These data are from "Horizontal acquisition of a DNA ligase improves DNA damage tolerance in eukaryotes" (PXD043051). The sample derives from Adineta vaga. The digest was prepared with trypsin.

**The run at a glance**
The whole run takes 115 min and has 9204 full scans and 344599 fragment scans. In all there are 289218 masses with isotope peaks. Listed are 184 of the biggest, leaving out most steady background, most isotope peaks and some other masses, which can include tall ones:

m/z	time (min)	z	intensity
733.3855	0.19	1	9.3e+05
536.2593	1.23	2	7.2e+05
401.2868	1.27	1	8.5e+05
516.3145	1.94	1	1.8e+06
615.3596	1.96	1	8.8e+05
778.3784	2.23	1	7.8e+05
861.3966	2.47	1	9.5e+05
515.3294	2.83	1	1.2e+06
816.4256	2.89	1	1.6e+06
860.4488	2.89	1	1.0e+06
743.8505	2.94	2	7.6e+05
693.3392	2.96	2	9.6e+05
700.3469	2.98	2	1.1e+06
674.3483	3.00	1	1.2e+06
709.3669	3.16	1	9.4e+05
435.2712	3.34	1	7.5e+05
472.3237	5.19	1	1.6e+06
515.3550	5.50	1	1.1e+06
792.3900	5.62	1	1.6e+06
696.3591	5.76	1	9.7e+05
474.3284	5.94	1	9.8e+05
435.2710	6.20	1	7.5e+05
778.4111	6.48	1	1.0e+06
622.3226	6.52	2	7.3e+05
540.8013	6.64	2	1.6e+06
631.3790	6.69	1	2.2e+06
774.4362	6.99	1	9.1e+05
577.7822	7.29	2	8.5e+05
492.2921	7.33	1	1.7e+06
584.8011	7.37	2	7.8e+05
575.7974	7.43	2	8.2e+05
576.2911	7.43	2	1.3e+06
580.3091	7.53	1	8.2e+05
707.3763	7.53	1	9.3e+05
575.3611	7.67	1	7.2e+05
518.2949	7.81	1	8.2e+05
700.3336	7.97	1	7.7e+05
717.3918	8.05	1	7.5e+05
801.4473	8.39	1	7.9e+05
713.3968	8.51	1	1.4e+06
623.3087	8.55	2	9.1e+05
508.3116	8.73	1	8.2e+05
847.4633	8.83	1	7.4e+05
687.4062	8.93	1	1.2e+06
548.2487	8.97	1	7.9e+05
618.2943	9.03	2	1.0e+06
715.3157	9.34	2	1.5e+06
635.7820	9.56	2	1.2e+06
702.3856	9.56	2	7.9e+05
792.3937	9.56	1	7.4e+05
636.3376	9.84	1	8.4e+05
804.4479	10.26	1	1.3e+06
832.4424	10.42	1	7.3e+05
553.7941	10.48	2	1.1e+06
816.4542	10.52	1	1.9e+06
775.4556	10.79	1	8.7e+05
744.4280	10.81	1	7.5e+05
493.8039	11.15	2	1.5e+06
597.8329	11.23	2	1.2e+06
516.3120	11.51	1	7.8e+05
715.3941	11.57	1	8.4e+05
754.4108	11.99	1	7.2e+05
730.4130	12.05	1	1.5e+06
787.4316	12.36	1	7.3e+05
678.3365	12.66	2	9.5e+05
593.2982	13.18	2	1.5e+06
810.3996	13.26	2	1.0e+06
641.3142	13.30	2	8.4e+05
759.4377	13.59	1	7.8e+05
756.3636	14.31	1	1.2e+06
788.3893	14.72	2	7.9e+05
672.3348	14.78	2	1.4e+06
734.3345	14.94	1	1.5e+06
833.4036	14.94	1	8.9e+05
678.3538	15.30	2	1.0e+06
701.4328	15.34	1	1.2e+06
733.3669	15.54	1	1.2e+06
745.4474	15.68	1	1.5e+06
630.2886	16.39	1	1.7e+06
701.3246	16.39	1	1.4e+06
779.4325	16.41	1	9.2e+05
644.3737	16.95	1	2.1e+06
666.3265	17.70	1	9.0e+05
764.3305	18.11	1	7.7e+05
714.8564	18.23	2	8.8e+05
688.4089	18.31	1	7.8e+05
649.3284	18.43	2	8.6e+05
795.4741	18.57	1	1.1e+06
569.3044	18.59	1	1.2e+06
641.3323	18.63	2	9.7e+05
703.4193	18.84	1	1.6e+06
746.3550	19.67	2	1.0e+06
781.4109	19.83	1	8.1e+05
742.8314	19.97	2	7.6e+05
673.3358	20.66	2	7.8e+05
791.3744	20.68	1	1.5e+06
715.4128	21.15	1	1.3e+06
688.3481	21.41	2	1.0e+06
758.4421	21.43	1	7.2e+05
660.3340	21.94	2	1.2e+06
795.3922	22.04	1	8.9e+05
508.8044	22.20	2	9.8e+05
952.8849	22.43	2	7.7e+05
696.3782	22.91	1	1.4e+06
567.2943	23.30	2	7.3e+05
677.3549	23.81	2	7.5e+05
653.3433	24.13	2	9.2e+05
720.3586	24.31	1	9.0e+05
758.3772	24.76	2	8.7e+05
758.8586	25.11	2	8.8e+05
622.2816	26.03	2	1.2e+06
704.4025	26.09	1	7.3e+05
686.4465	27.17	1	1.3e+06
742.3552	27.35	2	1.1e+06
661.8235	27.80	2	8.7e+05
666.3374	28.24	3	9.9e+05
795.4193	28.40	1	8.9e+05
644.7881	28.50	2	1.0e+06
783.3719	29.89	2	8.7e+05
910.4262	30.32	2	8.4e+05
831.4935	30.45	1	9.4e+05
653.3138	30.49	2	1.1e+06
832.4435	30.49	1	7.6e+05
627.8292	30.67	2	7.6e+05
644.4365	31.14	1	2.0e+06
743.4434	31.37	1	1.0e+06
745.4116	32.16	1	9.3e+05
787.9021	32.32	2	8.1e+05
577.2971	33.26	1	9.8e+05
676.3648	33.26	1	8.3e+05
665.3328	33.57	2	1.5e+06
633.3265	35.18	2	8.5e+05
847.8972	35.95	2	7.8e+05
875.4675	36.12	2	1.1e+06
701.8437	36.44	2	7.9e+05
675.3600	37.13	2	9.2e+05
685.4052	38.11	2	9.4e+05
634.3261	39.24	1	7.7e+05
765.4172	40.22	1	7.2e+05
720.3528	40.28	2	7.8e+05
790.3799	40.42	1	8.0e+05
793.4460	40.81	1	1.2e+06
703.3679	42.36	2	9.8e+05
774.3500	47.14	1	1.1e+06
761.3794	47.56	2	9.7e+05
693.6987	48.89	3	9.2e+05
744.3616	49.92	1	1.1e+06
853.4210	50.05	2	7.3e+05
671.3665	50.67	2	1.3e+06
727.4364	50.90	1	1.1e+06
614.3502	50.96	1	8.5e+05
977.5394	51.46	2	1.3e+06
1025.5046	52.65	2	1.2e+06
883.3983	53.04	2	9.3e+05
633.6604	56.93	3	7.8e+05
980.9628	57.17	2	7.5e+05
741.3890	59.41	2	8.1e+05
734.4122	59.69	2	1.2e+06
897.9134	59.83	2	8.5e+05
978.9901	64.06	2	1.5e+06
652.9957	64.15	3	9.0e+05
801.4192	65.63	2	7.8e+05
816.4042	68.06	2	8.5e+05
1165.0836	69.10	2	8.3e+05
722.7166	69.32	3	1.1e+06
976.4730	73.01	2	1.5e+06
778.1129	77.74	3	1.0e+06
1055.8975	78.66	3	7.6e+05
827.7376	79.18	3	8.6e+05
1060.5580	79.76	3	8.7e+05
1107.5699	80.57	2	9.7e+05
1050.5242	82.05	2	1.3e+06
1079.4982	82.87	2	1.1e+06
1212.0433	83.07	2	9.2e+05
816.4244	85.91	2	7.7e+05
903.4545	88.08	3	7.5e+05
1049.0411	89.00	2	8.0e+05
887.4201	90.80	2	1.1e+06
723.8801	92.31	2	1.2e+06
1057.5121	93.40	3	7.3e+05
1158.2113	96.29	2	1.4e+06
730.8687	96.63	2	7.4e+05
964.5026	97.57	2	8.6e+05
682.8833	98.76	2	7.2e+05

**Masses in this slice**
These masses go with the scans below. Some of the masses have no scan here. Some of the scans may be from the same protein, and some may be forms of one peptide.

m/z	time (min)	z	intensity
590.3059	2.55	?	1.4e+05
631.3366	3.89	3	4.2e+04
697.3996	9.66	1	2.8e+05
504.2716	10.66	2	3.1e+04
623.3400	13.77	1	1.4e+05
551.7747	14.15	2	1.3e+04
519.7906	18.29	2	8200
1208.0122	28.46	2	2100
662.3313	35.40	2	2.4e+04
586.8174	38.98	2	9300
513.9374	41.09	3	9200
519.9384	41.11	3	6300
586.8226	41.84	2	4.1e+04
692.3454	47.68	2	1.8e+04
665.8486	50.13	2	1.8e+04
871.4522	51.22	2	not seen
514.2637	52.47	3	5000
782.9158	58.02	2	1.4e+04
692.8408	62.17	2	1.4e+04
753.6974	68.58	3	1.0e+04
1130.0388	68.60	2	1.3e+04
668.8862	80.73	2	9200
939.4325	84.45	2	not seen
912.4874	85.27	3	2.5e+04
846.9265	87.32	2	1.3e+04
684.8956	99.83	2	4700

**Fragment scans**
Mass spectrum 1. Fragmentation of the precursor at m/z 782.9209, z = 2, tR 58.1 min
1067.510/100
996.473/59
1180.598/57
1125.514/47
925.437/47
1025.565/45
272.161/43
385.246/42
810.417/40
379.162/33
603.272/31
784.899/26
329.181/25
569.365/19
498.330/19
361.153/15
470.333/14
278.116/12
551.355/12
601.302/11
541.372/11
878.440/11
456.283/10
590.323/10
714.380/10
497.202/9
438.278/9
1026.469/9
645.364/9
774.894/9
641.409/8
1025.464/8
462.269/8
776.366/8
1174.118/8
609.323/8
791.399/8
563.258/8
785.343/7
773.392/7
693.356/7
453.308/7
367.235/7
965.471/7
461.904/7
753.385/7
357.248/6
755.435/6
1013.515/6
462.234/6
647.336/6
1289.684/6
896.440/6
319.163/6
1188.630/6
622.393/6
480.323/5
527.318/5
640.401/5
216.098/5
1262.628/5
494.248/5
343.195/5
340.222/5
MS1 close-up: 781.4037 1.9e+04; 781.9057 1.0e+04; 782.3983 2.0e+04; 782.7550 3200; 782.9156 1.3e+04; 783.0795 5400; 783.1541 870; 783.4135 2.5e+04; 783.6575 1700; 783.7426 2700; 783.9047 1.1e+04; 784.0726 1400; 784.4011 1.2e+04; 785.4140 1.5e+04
Top hit: TGLLIAADGYQSSIR
Match confidence: 0.99
From: FAD-binding domain-containing protein (EDS130_LOCUS12133, A0A813Y1P6, Adineta ricciae)
Annotated peaks: int. QS at 216.098, b3 at 272.161, a4 at 357.248, int. YQS-18 at 361.153, b4-18 at 367.235, int. YQS at 379.162, b4 at 385.246, y4 at 462.269, a5 at 470.333, b5-18 at 480.323, b5 at 498.330, a6 at 541.372, b6-18 at 551.355, b6 at 569.365, y5 at 590.323, b7-18 at 622.393, b7 at 640.401, y12(2+) at 647.336, y6 at 753.385, b8 at 755.435, y7 at 810.417, y8 at 925.437, y9 at 996.473, y10 at 1067.510, y11 at 1180.598

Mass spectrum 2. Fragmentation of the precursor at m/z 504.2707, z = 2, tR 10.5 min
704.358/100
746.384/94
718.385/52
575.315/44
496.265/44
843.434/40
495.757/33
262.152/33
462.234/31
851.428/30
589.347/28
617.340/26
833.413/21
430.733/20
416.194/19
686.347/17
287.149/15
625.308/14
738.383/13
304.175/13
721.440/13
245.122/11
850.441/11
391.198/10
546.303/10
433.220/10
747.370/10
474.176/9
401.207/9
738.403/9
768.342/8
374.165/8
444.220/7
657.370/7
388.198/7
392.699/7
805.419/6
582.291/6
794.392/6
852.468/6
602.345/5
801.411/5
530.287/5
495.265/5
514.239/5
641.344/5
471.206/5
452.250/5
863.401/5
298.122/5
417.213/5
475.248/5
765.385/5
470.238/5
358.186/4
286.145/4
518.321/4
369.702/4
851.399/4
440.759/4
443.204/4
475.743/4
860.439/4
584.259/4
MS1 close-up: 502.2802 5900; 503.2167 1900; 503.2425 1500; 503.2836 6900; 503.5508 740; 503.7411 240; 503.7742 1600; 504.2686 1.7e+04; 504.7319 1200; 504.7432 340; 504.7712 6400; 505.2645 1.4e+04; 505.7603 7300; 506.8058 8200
Top hit: FRELAESR
Match confidence: 0.99
From: threonine--tRNA ligase (XAT740_LOCUS24591, A0A814XQF4, Adineta ricciae)
Annotated peaks: y2-17 at 245.122, y2 at 262.152, b2-17 at 287.149, b2 at 304.175, y3-17 at 374.165, y3 at 391.198, int. LAES at 401.207, b3-17 at 416.194, b7(2+) at 417.213, y7(2+) at 430.733, b3 at 433.220, y4-18 at 444.220, y4 at 462.234, prec-18(2+) at 495.265, prec-17(2+) at 495.757, b4 at 546.303, y5 at 575.315, a5 at 589.347, b5 at 617.340, y6-18 at 686.347, y6 at 704.358, a6 at 718.385, b6 at 746.384, a7 at 805.419, b7 at 833.413, y7-17 at 843.434

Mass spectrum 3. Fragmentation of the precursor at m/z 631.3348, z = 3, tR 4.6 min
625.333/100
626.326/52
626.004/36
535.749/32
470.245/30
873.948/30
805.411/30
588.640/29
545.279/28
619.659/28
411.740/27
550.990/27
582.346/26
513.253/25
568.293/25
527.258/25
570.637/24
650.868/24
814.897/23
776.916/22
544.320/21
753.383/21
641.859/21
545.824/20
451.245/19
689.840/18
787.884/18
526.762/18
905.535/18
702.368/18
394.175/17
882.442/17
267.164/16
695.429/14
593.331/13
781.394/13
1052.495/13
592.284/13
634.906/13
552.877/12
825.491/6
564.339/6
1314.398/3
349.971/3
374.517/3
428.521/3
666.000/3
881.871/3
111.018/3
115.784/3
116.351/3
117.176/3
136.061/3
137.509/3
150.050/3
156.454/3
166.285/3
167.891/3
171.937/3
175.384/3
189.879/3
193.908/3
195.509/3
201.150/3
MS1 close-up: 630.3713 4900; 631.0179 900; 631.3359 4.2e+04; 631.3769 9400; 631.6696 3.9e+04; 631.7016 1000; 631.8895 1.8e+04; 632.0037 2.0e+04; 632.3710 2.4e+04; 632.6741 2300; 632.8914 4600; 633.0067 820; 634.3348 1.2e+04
Top hit: not identified

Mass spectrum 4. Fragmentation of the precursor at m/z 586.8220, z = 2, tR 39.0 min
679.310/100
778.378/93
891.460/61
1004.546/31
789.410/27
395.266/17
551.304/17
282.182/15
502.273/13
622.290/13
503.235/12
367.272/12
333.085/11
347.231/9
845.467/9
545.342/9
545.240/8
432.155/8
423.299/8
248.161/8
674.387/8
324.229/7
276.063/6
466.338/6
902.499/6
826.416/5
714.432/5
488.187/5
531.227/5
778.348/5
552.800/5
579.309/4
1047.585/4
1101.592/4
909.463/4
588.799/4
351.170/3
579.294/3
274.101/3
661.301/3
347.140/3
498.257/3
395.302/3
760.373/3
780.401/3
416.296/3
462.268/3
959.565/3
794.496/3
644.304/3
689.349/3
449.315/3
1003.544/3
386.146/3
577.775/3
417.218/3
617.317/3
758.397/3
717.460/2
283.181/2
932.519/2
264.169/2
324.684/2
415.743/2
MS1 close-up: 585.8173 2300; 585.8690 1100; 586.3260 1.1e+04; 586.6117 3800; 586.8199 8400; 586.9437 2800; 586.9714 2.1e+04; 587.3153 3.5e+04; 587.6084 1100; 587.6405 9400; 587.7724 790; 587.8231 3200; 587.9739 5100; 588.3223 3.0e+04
Top hit: APLIVGC[Carbamidomethyl]DVTK
Match confidence: 0.75
Annotated peaks: y2 at 248.161, b3-18 at 264.169, b3 at 282.182, int. PLI at 324.229, int. GC[Carbamidomethyl]D at 333.085, y3 at 347.231, a4 at 367.272, b4 at 395.266, int. PLIV at 423.299, int. VGC[Carbamidomethyl]D at 432.155, y10(2+) at 551.304, y5 at 622.290, y6-18 at 661.301, y6 at 679.310, y7-18 at 760.373, y7 at 778.378, b8 at 826.416, y8 at 891.460, y9 at 1004.546, y10 at 1101.592

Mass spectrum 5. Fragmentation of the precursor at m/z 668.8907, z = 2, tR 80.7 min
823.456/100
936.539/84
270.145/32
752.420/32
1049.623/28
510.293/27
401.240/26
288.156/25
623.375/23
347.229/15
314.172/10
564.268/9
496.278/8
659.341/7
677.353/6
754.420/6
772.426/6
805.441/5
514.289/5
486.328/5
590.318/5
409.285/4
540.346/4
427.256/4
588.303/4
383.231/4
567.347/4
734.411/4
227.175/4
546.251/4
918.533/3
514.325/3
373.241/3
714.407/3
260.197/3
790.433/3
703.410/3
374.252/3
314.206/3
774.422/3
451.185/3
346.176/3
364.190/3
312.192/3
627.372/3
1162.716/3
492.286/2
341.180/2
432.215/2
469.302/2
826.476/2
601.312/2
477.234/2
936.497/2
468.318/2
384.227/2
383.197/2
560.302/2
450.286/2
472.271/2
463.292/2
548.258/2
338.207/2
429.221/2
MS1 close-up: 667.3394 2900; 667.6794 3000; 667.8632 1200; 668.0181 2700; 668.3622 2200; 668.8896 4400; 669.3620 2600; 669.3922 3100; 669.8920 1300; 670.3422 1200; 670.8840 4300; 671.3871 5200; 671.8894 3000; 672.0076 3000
Top hit: SSLLLAEIYSLK
Match confidence: 0.99
From: Tetratricopeptide repeat protein 7 N-terminal domain-containing protein (IZO911_LOCUS15587, A0A814DXQ8, Adineta steineri)
Annotated peaks: int. LL at 227.175, y2 at 260.197, b3-18 at 270.145, b3 at 288.156, int. LAE at 314.172, int. SLL at 314.206, int. IYS-18 at 346.176, y3 at 347.229, int. IYS at 364.190, b4-18 at 383.231, b4 at 401.240, int. LLAE at 427.256, int. AEIY at 477.234, a5 at 486.328, y4-18 at 492.286, y4 at 510.293, b5 at 514.325, b6-18 at 567.347, y5 at 623.375, b7 at 714.407, y6-18 at 734.411, y6 at 752.420, y7-18 at 805.441, y7 at 823.456, y8-18 at 918.533, y8 at 936.539, y9 at 1049.623, y10 at 1162.716

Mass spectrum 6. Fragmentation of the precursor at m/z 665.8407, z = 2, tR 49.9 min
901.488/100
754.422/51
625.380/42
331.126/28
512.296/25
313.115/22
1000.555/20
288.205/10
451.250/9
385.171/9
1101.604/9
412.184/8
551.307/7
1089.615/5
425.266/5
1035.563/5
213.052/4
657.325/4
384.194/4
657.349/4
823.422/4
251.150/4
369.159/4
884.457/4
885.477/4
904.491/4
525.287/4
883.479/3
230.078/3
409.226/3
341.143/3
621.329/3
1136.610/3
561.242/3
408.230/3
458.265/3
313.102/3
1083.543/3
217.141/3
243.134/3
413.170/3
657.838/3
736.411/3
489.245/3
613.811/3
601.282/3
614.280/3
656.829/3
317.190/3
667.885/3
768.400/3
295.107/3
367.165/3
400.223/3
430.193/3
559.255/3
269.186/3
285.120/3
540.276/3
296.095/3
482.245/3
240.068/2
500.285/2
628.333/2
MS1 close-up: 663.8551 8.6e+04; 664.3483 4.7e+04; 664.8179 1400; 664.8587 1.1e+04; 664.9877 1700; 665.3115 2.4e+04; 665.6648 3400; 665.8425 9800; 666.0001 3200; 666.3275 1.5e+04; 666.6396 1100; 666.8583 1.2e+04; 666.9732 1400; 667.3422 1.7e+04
Top hit: DNTVFEISHIR
Match confidence: 0.99
From: mRNA-capping enzyme (EDS130_LOCUS6515, A0A813UZK9, Adineta ricciae)
Annotated peaks: b2-17 at 213.052, b2 at 230.078, int. EI at 243.134, int. HI at 251.150, y2 at 288.205, b3-18 at 313.115, b3 at 331.126, b4-18 at 412.184, b4-17 at 413.170, y3 at 425.266, b4 at 430.193, y7(2+) at 451.250, y4 at 512.296, y9(2+) at 551.307, b5-18 at 559.255, y5 at 625.380, prec-17(2+) at 657.325, y6-18 at 736.411, y6 at 754.422, y7-18 at 883.479, y7-17 at 884.457, y7 at 901.488, y8 at 1000.555, y9 at 1101.604

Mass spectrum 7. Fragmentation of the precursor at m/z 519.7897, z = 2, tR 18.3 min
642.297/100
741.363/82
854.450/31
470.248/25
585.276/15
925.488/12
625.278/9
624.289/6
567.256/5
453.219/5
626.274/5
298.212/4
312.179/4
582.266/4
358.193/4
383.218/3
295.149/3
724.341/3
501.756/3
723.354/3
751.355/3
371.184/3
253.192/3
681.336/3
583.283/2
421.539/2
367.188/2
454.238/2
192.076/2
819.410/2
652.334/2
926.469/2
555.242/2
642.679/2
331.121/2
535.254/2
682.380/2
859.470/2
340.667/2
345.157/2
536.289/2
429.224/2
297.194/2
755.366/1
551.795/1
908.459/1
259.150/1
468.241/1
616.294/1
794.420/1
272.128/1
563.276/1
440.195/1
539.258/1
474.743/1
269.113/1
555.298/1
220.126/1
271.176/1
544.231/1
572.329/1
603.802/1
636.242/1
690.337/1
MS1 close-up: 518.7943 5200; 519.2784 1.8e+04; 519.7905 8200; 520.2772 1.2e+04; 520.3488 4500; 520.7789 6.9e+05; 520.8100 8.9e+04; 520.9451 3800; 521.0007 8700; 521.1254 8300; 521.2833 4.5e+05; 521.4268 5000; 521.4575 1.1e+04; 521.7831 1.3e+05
Top hit: LALVGDSAHR
Match confidence: 0.99
From: FAD-binding domain-containing protein (EDS130_LOCUS12133, A0A813Y1P6, Adineta ricciae)
Annotated peaks: y2-17 at 295.149, b3 at 298.212, y2 at 312.179, y7(2+) at 371.184, y3 at 383.218, y4-17 at 453.219, y9-18(2+) at 454.238, y4 at 470.248, y5 at 585.276, y6-18 at 624.289, y6 at 642.297, y7-18 at 723.354, y7-17 at 724.341, y7 at 741.363, y8 at 854.450, y9-17 at 908.459, y9 at 925.488

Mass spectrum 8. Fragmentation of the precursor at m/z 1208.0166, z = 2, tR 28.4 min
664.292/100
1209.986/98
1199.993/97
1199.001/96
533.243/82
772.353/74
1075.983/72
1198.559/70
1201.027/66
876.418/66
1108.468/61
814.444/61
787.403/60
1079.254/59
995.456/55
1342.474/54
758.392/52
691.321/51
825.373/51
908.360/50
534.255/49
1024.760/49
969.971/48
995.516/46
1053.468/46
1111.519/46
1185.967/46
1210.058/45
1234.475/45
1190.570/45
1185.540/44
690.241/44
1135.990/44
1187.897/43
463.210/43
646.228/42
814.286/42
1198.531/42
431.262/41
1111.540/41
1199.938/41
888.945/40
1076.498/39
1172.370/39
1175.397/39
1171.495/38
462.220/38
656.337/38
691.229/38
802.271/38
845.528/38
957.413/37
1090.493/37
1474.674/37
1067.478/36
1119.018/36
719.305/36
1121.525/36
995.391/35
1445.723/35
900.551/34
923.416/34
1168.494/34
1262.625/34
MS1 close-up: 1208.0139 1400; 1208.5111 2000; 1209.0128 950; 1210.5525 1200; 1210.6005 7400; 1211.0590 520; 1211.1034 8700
Top hit: unidentified

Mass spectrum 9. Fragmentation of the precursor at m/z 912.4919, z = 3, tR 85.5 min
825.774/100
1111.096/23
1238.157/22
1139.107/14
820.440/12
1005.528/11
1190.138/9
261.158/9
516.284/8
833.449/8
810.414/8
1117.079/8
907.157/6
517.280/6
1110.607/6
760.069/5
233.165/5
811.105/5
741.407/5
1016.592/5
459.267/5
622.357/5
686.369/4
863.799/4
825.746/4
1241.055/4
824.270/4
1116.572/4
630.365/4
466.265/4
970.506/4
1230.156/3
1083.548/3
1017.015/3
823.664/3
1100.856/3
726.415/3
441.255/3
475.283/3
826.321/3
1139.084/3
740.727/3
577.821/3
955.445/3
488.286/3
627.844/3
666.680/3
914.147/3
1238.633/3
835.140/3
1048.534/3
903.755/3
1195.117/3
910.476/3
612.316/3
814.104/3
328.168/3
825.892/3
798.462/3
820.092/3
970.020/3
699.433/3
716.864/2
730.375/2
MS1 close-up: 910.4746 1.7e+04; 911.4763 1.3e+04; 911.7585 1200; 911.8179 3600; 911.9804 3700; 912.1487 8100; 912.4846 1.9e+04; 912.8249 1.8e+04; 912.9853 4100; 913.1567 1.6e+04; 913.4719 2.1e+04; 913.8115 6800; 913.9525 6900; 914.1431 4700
Top hit: FLPTGPIAC[Carbamidomethyl]LPLSNTHSSLVWTVPK
Match confidence: 0.90
From: FAD-binding domain-containing protein (EDS130_LOCUS12133, A0A813Y1P6, Adineta ricciae)
Annotated peaks: a2 at 233.165, b2 at 261.158, b4-18 at 441.255, b4 at 459.267, int. PTGPI at 466.265, a5 at 488.286, b5 at 516.284, y11(2+) at 627.844, y5 at 630.365, b7 at 726.415, y23(3+) at 825.774, y15(2+) at 833.449, y17(2+) at 970.020, y18(2+) at 1005.528, y9 at 1016.592, y20(2+) at 1110.607, y21(2+) at 1139.107, y23(2+) at 1238.157

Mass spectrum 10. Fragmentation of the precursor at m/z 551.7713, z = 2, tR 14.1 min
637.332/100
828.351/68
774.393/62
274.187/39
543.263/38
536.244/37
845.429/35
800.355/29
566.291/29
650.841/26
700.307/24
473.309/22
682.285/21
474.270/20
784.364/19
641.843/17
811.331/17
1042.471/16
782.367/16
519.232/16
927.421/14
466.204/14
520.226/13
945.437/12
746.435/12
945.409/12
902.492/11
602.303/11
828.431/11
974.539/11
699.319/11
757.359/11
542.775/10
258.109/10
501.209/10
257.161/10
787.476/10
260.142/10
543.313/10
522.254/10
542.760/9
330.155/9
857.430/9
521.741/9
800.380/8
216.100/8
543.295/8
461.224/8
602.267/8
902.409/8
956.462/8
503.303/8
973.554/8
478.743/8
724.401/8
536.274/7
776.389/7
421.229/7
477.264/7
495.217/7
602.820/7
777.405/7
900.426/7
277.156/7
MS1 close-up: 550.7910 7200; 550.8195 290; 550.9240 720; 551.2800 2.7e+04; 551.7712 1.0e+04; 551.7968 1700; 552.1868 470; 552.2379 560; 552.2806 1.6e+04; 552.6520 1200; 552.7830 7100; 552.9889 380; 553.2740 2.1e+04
Top hit: RYTDYEVR picked at isotope +1
Match confidence: 0.90
From: a variant or close relative of Sorting nexin-3 (EDS130_LOCUS11162, A0A814BN42, Adineta ricciae)
Annotated peaks: y2-17 at 257.161, y2 at 274.187, b4 at 536.244, prec-17(2+) at 542.760, prec-17(2+)+i at 543.263, y4 at 566.291, b5-17 at 682.285, b5 at 699.319, y6 at 782.367, a6 at 800.355, b6-17 at 811.331, b6 at 828.351, b7 at 927.421, y7 at 945.437
Probably mixed in: [Acetyl]-SQAHYEAVR [z=2] - b2 at 258.109, b4 at 466.204, y4 at 474.270, y5 at 637.332, y6 at 774.393, y7 at 845.429

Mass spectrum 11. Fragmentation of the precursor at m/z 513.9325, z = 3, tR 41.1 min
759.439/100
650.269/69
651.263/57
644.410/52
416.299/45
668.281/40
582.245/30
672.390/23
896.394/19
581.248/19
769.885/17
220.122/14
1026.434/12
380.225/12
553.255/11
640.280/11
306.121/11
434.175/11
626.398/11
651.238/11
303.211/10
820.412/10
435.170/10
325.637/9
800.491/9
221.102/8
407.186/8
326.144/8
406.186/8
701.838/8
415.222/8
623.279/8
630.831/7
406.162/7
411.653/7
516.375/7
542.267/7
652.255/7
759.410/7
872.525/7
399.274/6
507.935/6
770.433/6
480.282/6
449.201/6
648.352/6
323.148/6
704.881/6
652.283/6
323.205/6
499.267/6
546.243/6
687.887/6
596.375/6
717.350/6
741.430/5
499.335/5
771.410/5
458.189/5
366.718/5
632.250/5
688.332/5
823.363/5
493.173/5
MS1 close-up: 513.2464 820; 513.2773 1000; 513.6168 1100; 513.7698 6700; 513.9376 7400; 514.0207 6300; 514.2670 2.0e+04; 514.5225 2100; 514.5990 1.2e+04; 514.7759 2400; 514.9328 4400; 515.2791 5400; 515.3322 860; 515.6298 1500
Top hit: QHGE[Dehydrated]FSIDEVIKR
Match confidence: 0.60
Also possible: QHGEFS[Dehydrated]IDEVIKR (confidence 0.30)
From: threonine--tRNA ligase (XAT740_LOCUS24591, A0A814XQF4, Adineta ricciae)
Annotated peaks (best match): y2 at 303.211, b3-17 at 306.121, b3 at 323.148, b6-18(2+) at 325.637, y6(2+) at 380.225, y3-17 at 399.274, a4 at 406.186, y3 at 416.299, b4 at 434.175, y8(2+) at 480.282, prec-18(3+) at 507.935, a5 at 553.255, b5 at 581.248, y5-18 at 626.398, y5 at 644.410, b6-18 at 650.269, b6 at 668.281, y6-18 at 741.430, y6 at 759.439, y7 at 872.525, b8 at 896.394

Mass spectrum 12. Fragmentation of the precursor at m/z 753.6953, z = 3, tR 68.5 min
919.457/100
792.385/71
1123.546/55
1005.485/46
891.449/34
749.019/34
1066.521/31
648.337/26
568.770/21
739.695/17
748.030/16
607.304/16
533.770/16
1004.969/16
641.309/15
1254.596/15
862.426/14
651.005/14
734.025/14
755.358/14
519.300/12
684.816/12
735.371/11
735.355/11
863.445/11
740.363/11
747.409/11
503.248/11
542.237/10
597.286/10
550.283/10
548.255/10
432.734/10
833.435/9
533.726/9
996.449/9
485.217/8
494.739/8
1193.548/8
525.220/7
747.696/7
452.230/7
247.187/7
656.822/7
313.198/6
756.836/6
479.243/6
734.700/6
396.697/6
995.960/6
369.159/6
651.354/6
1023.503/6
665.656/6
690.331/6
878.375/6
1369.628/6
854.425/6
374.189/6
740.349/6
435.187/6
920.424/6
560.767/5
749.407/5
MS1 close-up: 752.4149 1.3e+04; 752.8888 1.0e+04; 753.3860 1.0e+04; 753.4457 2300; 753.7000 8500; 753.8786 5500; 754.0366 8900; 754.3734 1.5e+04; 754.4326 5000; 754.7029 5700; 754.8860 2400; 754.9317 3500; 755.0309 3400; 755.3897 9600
Top hit: IHPMAGQGVNMGFGDVEC[Carbamidomethyl]LVK
Match confidence: 0.99
From: FAD-binding domain-containing protein (EDS130_LOCUS12133, A0A813Y1P6, Adineta ricciae)
Annotated peaks: b8(2+) at 396.697, b4 at 479.243, int. PMAGQ at 485.217, b10-17(2+) at 494.739, b10(2+) at 503.248, y4 at 519.300, y9(2+) at 533.770, int. PMAGQG at 542.237, b5 at 550.283, b11(2+) at 568.770, b12(2+) at 597.286, b6 at 607.304, y5 at 648.337, y12(2+) at 684.816, b14-18(2+) at 690.331, b7 at 735.355, y6 at 747.409, prec-18(3+) at 747.696, prec-17(3+) at 748.030, b15(2+) at 756.836, b8 at 792.385, y7 at 862.426, b9 at 891.449, y8 at 919.457, y19-18(2+) at 995.960, y19-17(2+) at 996.449, y19(2+) at 1004.969, b10 at 1005.485, y9 at 1066.521, y10 at 1123.546, b12 at 1193.548, y11 at 1254.596

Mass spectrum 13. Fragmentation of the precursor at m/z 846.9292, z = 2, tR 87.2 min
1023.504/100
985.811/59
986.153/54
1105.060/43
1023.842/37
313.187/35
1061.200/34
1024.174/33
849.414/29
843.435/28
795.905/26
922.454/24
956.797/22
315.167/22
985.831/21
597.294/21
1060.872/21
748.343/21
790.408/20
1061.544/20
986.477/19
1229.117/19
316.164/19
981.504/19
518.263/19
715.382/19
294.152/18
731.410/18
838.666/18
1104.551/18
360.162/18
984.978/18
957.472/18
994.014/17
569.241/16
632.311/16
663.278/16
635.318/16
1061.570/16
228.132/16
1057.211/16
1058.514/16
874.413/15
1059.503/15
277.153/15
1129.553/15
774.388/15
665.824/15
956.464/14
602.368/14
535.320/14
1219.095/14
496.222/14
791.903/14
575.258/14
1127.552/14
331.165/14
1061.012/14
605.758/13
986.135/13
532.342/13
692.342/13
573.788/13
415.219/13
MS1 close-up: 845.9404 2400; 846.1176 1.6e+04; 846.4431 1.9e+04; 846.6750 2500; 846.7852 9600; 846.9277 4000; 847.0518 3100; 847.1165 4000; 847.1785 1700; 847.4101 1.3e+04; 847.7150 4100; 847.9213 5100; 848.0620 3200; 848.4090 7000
Top hit: no peptide assigned

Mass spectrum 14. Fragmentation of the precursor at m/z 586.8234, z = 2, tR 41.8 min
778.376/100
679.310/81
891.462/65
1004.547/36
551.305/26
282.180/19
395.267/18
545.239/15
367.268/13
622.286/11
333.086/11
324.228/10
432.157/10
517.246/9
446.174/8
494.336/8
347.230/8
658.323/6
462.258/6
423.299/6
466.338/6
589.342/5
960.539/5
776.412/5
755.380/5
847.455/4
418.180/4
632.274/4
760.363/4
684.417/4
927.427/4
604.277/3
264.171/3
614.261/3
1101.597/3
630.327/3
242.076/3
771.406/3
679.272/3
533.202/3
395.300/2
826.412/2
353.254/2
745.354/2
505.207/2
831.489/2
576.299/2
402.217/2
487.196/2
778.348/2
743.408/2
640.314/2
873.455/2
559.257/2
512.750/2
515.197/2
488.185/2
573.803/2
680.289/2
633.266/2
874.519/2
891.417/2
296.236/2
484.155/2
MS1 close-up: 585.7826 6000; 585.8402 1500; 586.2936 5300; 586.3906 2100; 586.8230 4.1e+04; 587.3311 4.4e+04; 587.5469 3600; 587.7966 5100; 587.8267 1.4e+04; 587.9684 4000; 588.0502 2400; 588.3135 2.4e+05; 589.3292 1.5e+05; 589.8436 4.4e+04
Top hit: APLIVGC[Carbamidomethyl]DVTK
Match confidence: 0.75
Annotated peaks: b3-18 at 264.171, b3 at 282.180, int. PLI at 324.228, int. GC[Carbamidomethyl]D at 333.086, y3 at 347.230, b4 at 395.267, int. PLIV at 423.299, int. VGC[Carbamidomethyl]D at 432.157, y4 at 462.258, a5 at 466.338, b5 at 494.336, y10(2+) at 551.305, y5-18 at 604.277, y5 at 622.286, y6 at 679.310, y7-18 at 760.363, y7 at 778.376, b8 at 826.412, y8-18 at 873.455, y8 at 891.462, y9 at 1004.547, y10 at 1101.597

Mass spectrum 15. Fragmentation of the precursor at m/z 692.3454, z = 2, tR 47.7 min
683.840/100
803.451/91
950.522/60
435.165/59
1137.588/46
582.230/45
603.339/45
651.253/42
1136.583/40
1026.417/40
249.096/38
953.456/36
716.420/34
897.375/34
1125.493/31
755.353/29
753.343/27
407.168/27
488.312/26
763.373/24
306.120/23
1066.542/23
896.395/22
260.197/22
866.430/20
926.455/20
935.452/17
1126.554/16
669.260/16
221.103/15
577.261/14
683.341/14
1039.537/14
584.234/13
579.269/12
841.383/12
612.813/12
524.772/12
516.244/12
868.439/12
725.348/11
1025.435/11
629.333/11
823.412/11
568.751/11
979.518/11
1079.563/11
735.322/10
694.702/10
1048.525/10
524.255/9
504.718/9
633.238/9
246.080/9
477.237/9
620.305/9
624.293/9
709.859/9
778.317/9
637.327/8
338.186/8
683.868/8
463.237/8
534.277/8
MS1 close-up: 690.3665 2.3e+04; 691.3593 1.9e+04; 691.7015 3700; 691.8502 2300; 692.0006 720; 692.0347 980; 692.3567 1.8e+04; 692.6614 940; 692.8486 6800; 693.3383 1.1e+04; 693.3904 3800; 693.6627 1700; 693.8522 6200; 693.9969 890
Top hit: unidentified

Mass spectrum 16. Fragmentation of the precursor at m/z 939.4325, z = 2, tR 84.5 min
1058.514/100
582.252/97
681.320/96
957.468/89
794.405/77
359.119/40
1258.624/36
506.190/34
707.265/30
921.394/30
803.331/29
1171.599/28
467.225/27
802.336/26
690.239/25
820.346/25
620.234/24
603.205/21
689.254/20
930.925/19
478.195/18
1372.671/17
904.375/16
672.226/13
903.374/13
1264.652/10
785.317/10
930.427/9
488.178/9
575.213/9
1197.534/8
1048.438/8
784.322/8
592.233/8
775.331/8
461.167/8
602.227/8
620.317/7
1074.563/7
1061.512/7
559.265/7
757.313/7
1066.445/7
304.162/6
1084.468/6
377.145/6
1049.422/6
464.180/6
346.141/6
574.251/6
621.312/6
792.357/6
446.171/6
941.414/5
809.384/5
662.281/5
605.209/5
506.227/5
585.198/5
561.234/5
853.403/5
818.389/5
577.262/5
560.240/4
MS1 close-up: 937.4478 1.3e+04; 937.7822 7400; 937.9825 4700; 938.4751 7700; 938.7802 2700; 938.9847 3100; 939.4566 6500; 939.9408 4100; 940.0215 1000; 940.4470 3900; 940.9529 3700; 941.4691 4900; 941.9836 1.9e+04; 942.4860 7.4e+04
Top hit: DGADFNSLTYLVDYER
Match confidence: 0.99
From: FAD-binding domain-containing protein (EDS130_LOCUS12133, A0A813Y1P6, Adineta ricciae)
Annotated peaks: y2 at 304.162, b4 at 359.119, int. DFN at 377.145, int. DFNS at 464.180, y3 at 467.225, a5 at 478.195, b5-18 at 488.178, b5 at 506.190, y4 at 582.252, a6 at 592.233, b6-17 at 603.205, b6 at 620.234, y5 at 681.320, b7-18 at 689.254, b7-17 at 690.239, b7 at 707.265, a8 at 792.357, y6 at 794.405, b8-18 at 802.336, b8 at 820.346, y14(2+) at 853.403, b9-17 at 904.375, b9 at 921.394, prec-18(2+) at 930.427, prec-17(2+) at 930.925, y7 at 957.468, y8 at 1058.514, b10-18 at 1066.445, b10 at 1084.468, y9 at 1171.599, b11 at 1197.534, y10 at 1258.624, y11 at 1372.671

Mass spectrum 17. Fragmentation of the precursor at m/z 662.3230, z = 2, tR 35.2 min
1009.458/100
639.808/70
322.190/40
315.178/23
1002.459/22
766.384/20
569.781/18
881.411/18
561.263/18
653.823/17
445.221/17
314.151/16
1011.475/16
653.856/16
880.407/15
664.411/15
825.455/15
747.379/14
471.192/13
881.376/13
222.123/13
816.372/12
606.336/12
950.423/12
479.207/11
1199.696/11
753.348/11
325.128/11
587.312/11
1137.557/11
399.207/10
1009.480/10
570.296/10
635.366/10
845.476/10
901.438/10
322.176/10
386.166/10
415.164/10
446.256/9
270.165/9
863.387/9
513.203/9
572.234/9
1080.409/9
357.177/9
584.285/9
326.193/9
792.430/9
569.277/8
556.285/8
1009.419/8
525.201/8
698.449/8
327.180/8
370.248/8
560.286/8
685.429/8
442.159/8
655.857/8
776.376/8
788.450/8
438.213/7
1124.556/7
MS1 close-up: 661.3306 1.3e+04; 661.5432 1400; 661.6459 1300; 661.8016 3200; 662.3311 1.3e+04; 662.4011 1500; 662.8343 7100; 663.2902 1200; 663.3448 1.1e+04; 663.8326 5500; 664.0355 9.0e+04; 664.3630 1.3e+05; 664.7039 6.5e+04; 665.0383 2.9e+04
Top hit: WKEDNTIDFR
Match confidence: 0.90
From: mRNA-capping enzyme (EDS130_LOCUS6515, A0A813UZK9, Adineta ricciae)
Annotated peaks: b2 at 315.178, y2 at 322.190, y9-18(2+) at 560.286, y9(2+) at 569.277, y6-18 at 747.379, y7-17 at 863.387, y7 at 880.407, b8 at 1002.459, y8 at 1009.458, y9 at 1137.557

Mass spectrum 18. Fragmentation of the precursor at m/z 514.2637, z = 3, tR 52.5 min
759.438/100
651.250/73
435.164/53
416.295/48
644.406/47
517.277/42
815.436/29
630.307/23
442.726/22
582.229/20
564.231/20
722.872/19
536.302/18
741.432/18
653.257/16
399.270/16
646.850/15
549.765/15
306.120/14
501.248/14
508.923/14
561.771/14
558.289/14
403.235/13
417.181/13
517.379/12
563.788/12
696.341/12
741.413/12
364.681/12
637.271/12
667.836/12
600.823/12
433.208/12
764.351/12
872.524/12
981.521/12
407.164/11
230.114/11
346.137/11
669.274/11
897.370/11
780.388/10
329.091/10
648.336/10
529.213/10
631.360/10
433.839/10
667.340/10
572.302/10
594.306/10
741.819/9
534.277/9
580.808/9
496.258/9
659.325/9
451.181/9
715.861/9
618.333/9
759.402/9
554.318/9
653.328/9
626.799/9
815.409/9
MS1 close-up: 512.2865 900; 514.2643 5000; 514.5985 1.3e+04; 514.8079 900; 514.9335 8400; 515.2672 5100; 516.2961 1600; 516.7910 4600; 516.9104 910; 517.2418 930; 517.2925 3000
Top hit: [Gln->pyro-Glu]-QHGEFSIDEVIKR
Match confidence: 0.99
From: threonine--tRNA ligase (XAT740_LOCUS24591, A0A814XQF4, Adineta ricciae)
Annotated peaks: b3 at 306.120, y3-17 at 399.270, a4 at 407.164, y3 at 416.295, b4 at 435.164, b5 at 582.229, y10(2+) at 618.333, y5 at 644.406, y11(2+) at 646.850, b6-18 at 651.250, b6 at 669.274, y6-18 at 741.432, y6 at 759.438, b7-18 at 764.351, y7 at 872.524, b8 at 897.370

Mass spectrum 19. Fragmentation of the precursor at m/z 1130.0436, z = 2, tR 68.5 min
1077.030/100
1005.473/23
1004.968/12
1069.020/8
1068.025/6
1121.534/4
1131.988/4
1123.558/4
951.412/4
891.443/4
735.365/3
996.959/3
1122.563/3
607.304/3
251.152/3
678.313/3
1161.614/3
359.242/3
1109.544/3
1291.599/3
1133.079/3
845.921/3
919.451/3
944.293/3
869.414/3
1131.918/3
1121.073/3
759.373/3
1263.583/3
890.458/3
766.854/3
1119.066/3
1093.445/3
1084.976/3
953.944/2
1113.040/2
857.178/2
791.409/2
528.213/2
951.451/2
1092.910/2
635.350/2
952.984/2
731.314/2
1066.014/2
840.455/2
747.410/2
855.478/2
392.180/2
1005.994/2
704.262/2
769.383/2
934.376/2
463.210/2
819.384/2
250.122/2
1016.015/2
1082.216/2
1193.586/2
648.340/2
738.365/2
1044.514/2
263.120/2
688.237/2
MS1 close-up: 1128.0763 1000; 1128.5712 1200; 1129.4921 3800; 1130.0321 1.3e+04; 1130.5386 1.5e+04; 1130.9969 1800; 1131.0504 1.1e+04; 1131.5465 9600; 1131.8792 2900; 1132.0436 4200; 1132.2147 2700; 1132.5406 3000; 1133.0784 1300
The same neutral mass as scan 12, in a different charge state and at about the same time. Shared peaks include scan 12's b6, b7, b9, y5, y6, y8, y10 and y19(2+).
Top hit: IHPMAGQGVNMGFGDVEC[Carbamidomethyl]LVK
Match confidence: 0.90
From: FAD-binding domain-containing protein (EDS130_LOCUS12133, A0A813Y1P6, Adineta ricciae)
Annotated peaks: b2 at 251.152, b6 at 607.304, y5 at 648.340, b7 at 735.365, y6 at 747.410, b9 at 891.443, y8 at 919.451, y19(2+) at 1004.968, y19(2+)+i at 1005.473, prec-17(2+) at 1121.534, y10 at 1123.558

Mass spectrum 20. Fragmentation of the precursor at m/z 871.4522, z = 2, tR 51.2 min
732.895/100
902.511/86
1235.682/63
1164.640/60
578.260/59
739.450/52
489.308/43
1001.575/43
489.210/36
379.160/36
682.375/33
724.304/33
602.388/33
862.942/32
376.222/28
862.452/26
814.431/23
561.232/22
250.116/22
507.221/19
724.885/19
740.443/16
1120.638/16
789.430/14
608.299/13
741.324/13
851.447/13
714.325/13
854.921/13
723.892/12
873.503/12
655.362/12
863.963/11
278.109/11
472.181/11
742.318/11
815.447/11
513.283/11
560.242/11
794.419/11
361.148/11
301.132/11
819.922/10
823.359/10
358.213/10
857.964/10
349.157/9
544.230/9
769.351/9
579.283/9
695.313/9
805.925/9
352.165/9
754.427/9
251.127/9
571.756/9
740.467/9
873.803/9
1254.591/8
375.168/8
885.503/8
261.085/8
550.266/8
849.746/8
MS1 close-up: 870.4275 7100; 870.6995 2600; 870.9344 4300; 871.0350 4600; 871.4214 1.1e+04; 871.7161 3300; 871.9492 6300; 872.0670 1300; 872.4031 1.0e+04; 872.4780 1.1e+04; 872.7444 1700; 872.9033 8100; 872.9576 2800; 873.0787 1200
Top hit: NYTQAYVYHLIQTK
Match confidence: 0.99
From: Queuine tRNA-ribosyltransferase accessory subunit 2 (IZO911_LOCUS17335, A0A814GEH5, Adineta steineri)
Annotated peaks: a2 at 250.116, b2-17 at 261.085, b2 at 278.109, int. YH at 301.132, y3-18 at 358.213, b3-18 at 361.148, y3 at 376.222, b3 at 379.160, b4-18 at 489.210, y4 at 489.308, b4 at 507.221, int. VYHL at 513.283, a5 at 550.266, b5-18 at 560.242, b5-17 at 561.232, b5 at 578.260, y5 at 602.388, y11(2+) at 682.375, y12-18(2+) at 723.892, b6-17 at 724.304, y12(2+) at 732.895, y6 at 739.450, b6 at 741.324, y13-17(2+) at 805.925, y13(2+) at 814.431, b7-17 at 823.359, prec-18(2+) at 862.452, prec-17(2+) at 862.942, y7 at 902.511, y8 at 1001.575, y9 at 1164.640, y10 at 1235.682

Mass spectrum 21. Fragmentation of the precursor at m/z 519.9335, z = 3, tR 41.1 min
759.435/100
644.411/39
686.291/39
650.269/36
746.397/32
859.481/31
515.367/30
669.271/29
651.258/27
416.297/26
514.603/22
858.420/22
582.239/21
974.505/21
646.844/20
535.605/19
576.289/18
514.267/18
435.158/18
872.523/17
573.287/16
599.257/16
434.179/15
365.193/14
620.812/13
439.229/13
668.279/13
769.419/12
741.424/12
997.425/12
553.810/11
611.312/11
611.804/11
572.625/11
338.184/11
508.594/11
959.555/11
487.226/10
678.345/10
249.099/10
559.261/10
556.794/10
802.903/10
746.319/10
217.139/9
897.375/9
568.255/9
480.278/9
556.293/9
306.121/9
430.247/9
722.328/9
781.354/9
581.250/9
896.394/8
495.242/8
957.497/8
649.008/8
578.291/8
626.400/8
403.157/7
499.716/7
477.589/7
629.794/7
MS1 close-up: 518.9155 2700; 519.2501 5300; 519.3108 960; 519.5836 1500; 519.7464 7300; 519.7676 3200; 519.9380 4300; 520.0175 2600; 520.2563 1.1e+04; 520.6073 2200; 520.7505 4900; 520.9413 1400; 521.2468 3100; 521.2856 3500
Relative to scan 18, this peptide measures about 17.01 Da heavier. The peaks in common include scan 18's y3, y5, y6, y7 and y11(2+). Shifted by that mass: that scan's b6 to 686.291.
Top hit: QHGEFSIDEVIKR
Match confidence: 0.90
From: threonine--tRNA ligase (XAT740_LOCUS24591, A0A814XQF4, Adineta ricciae)
Annotated peaks: b2-17 at 249.099, b3-17 at 306.121, y3 at 416.297, b4-18 at 434.179, b4-17 at 435.158, y8(2+) at 480.278, prec-17(3+) at 514.267, prec-17(3+)+i at 514.603, y4 at 515.367, y9(2+) at 553.810, b5-18 at 581.250, b5-17 at 582.239, b5 at 599.257, y5-18 at 626.400, y5 at 644.411, y11(2+) at 646.844, b6-18 at 668.279, b6-17 at 669.271, b6 at 686.291, y6-18 at 741.424, y6 at 759.435, b7-18 at 781.354, y7 at 872.523, b8-18 at 896.394, b8-17 at 897.375, y8 at 959.555
Probably mixed in: MIVQHNIEHDLGLHTYR [z=4] - y2 at 338.184, y3 at 439.229, y4 at 576.289, y6 at 746.397, y7 at 859.481, y8 at 974.505

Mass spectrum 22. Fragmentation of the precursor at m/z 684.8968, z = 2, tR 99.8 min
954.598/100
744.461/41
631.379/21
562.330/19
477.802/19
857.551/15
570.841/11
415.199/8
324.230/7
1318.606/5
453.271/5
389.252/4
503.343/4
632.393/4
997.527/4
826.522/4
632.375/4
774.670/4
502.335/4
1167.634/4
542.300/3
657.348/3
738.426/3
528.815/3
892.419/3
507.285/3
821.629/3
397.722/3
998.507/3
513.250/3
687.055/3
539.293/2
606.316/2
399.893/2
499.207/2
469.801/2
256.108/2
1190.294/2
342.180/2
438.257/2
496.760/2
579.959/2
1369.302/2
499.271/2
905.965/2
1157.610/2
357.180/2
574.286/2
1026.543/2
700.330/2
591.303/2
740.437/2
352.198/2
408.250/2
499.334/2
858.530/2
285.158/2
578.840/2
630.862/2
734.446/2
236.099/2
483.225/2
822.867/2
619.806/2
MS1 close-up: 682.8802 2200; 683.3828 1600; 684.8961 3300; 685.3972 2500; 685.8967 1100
Top hit: DLWPIIELITR
Match confidence: 0.99
From: Uncharacterized protein (XAT740_LOCUS20950, A0A814SRR6, Adineta ricciae)
Annotated peaks: int. PII at 324.230, y3 at 389.252, b3 at 415.199, int. PIIE at 453.271, y8(2+) at 477.802, y4 at 502.335, y9-17(2+) at 562.330, y9(2+) at 570.841, y5 at 631.379, b6 at 738.426, y6 at 744.461, y7 at 857.551, y8 at 954.598

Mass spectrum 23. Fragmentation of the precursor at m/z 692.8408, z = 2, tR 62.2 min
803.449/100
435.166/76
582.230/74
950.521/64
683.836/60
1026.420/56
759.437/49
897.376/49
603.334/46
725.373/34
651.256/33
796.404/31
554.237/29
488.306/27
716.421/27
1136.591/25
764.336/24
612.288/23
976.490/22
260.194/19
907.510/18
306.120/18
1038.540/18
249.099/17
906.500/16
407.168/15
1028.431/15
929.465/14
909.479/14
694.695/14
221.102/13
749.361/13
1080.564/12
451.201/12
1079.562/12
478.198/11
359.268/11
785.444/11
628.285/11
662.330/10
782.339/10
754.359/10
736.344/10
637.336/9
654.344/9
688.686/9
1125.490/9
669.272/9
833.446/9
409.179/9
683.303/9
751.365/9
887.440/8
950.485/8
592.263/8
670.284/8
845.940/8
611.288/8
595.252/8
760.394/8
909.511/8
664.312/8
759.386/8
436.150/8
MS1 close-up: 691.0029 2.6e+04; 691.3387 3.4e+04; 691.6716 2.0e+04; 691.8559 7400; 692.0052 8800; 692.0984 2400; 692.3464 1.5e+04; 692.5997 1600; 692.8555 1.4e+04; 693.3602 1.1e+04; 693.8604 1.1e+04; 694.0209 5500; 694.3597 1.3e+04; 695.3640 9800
Relative to scan 18, this peptide measures about 156.10 Da lighter. Shared peaks include that scan's b3, b4, b5, b6 and b8. Shifted by that mass: scan 18's y3 to 260.194 (y2 here), y5 to 488.306 (y4 here), y6 to 603.334 (y5 here), y7 to 716.421 (y6 here).
Top hit: [Gln->pyro-Glu]-QHGEFSIDEVIK
Match confidence: 0.99
From: threonine--tRNA ligase (XAT740_LOCUS24591, A0A814XQF4, Adineta ricciae)
Annotated peaks: a2 at 221.102, b2 at 249.099, y2 at 260.194, b3 at 306.120, y3 at 359.268, a4 at 407.168, b4 at 435.166, y4 at 488.306, b10-18(2+) at 554.237, b5 at 582.230, y5 at 603.334, y11(2+) at 637.336, b6-18 at 651.256, b6 at 669.272, prec-18(2+) at 683.836, y6 at 716.421, a7 at 754.359, b7-18 at 764.336, b7 at 782.339, y7-18 at 785.444, y7 at 803.449, b8 at 897.376, y8 at 950.521, b9 at 1026.420, y9 at 1079.562, y9+i at 1080.564, b10 at 1125.490, y10 at 1136.591

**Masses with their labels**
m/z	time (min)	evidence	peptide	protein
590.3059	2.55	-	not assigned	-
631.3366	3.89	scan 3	not assigned	-
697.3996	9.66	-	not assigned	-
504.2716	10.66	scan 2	FRELAESR	threonine--tRNA ligase (A0A814XQF4)
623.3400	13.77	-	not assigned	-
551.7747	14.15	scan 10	RYTDYEVR picked at isotope +1	a variant or close relative of Sorting nexin-3 (A0A814BN42)
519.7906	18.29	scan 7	LALVGDSAHR	FAD-binding domain-containing protein (A0A813Y1P6)
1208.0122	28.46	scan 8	not assigned	-
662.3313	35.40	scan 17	WKEDNTIDFR	mRNA-capping enzyme (A0A813UZK9)
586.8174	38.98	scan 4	APLIVGC[Carbamidomethyl]DVTK (uncertain)	-
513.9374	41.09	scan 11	QHGE[Dehydrated]FSIDEVIKR (site uncertain)	threonine--tRNA ligase (A0A814XQF4)
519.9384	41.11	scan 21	QHGEFSIDEVIKR	threonine--tRNA ligase (A0A814XQF4)
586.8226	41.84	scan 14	APLIVGC[Carbamidomethyl]DVTK (uncertain)	-
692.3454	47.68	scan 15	not assigned	-
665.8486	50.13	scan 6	DNTVFEISHIR	mRNA-capping enzyme (A0A813UZK9)
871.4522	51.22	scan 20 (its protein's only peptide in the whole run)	NYTQAYVYHLIQTK	Queuine tRNA-ribosyltransferase accessory subunit 2 (A0A814GEH5) (rests on one peptide)
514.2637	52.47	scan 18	[Gln->pyro-Glu]-QHGEFSIDEVIKR	threonine--tRNA ligase (A0A814XQF4)
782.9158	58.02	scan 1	TGLLIAADGYQSSIR	FAD-binding domain-containing protein (A0A813Y1P6)
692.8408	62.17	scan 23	[Gln->pyro-Glu]-QHGEFSIDEVIK	threonine--tRNA ligase (A0A814XQF4)
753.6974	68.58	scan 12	IHPMAGQGVNMGFGDVEC[Carbamidomethyl]LVK	FAD-binding domain-containing protein (A0A813Y1P6)
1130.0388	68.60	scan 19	IHPMAGQGVNMGFGDVEC[Carbamidomethyl]LVK	FAD-binding domain-containing protein (A0A813Y1P6)
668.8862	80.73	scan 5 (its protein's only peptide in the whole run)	SSLLLAEIYSLK	Tetratricopeptide repeat protein 7 N-terminal domain-containing protein (A0A814DXQ8) (rests on one peptide)
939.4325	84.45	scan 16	DGADFNSLTYLVDYER	FAD-binding domain-containing protein (A0A813Y1P6)
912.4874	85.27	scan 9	FLPTGPIAC[Carbamidomethyl]LPLSNTHSSLVWTVPK	FAD-binding domain-containing protein (A0A813Y1P6)
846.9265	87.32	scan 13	not assigned	-
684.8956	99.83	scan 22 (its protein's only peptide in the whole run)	DLWPIIELITR	Uncharacterized protein (A0A814SRR6) (rests on one peptide)

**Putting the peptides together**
- Scans 1, 7, 9, 12, 16 and 19: 5 peptides of FAD-binding domain-containing protein (EDS130_LOCUS12133, A0A813Y1P6, Adineta ricciae). These scans cover residues 134-148, 185-209, 295-325 and 333-348 of its 405 residues.
- Scans 2, 11, 18, 21 and 23: 3 peptides of threonine--tRNA ligase (XAT740_LOCUS24591, A0A814XQF4, Adineta ricciae). These scans cover residues 1305-1325 of its 1362 residues.
- Scans 6 and 17: 2 peptides of mRNA-capping enzyme (EDS130_LOCUS6515, A0A813UZK9, Adineta ricciae). These scans cover residues 335-345 and 478-487 of its 593 residues.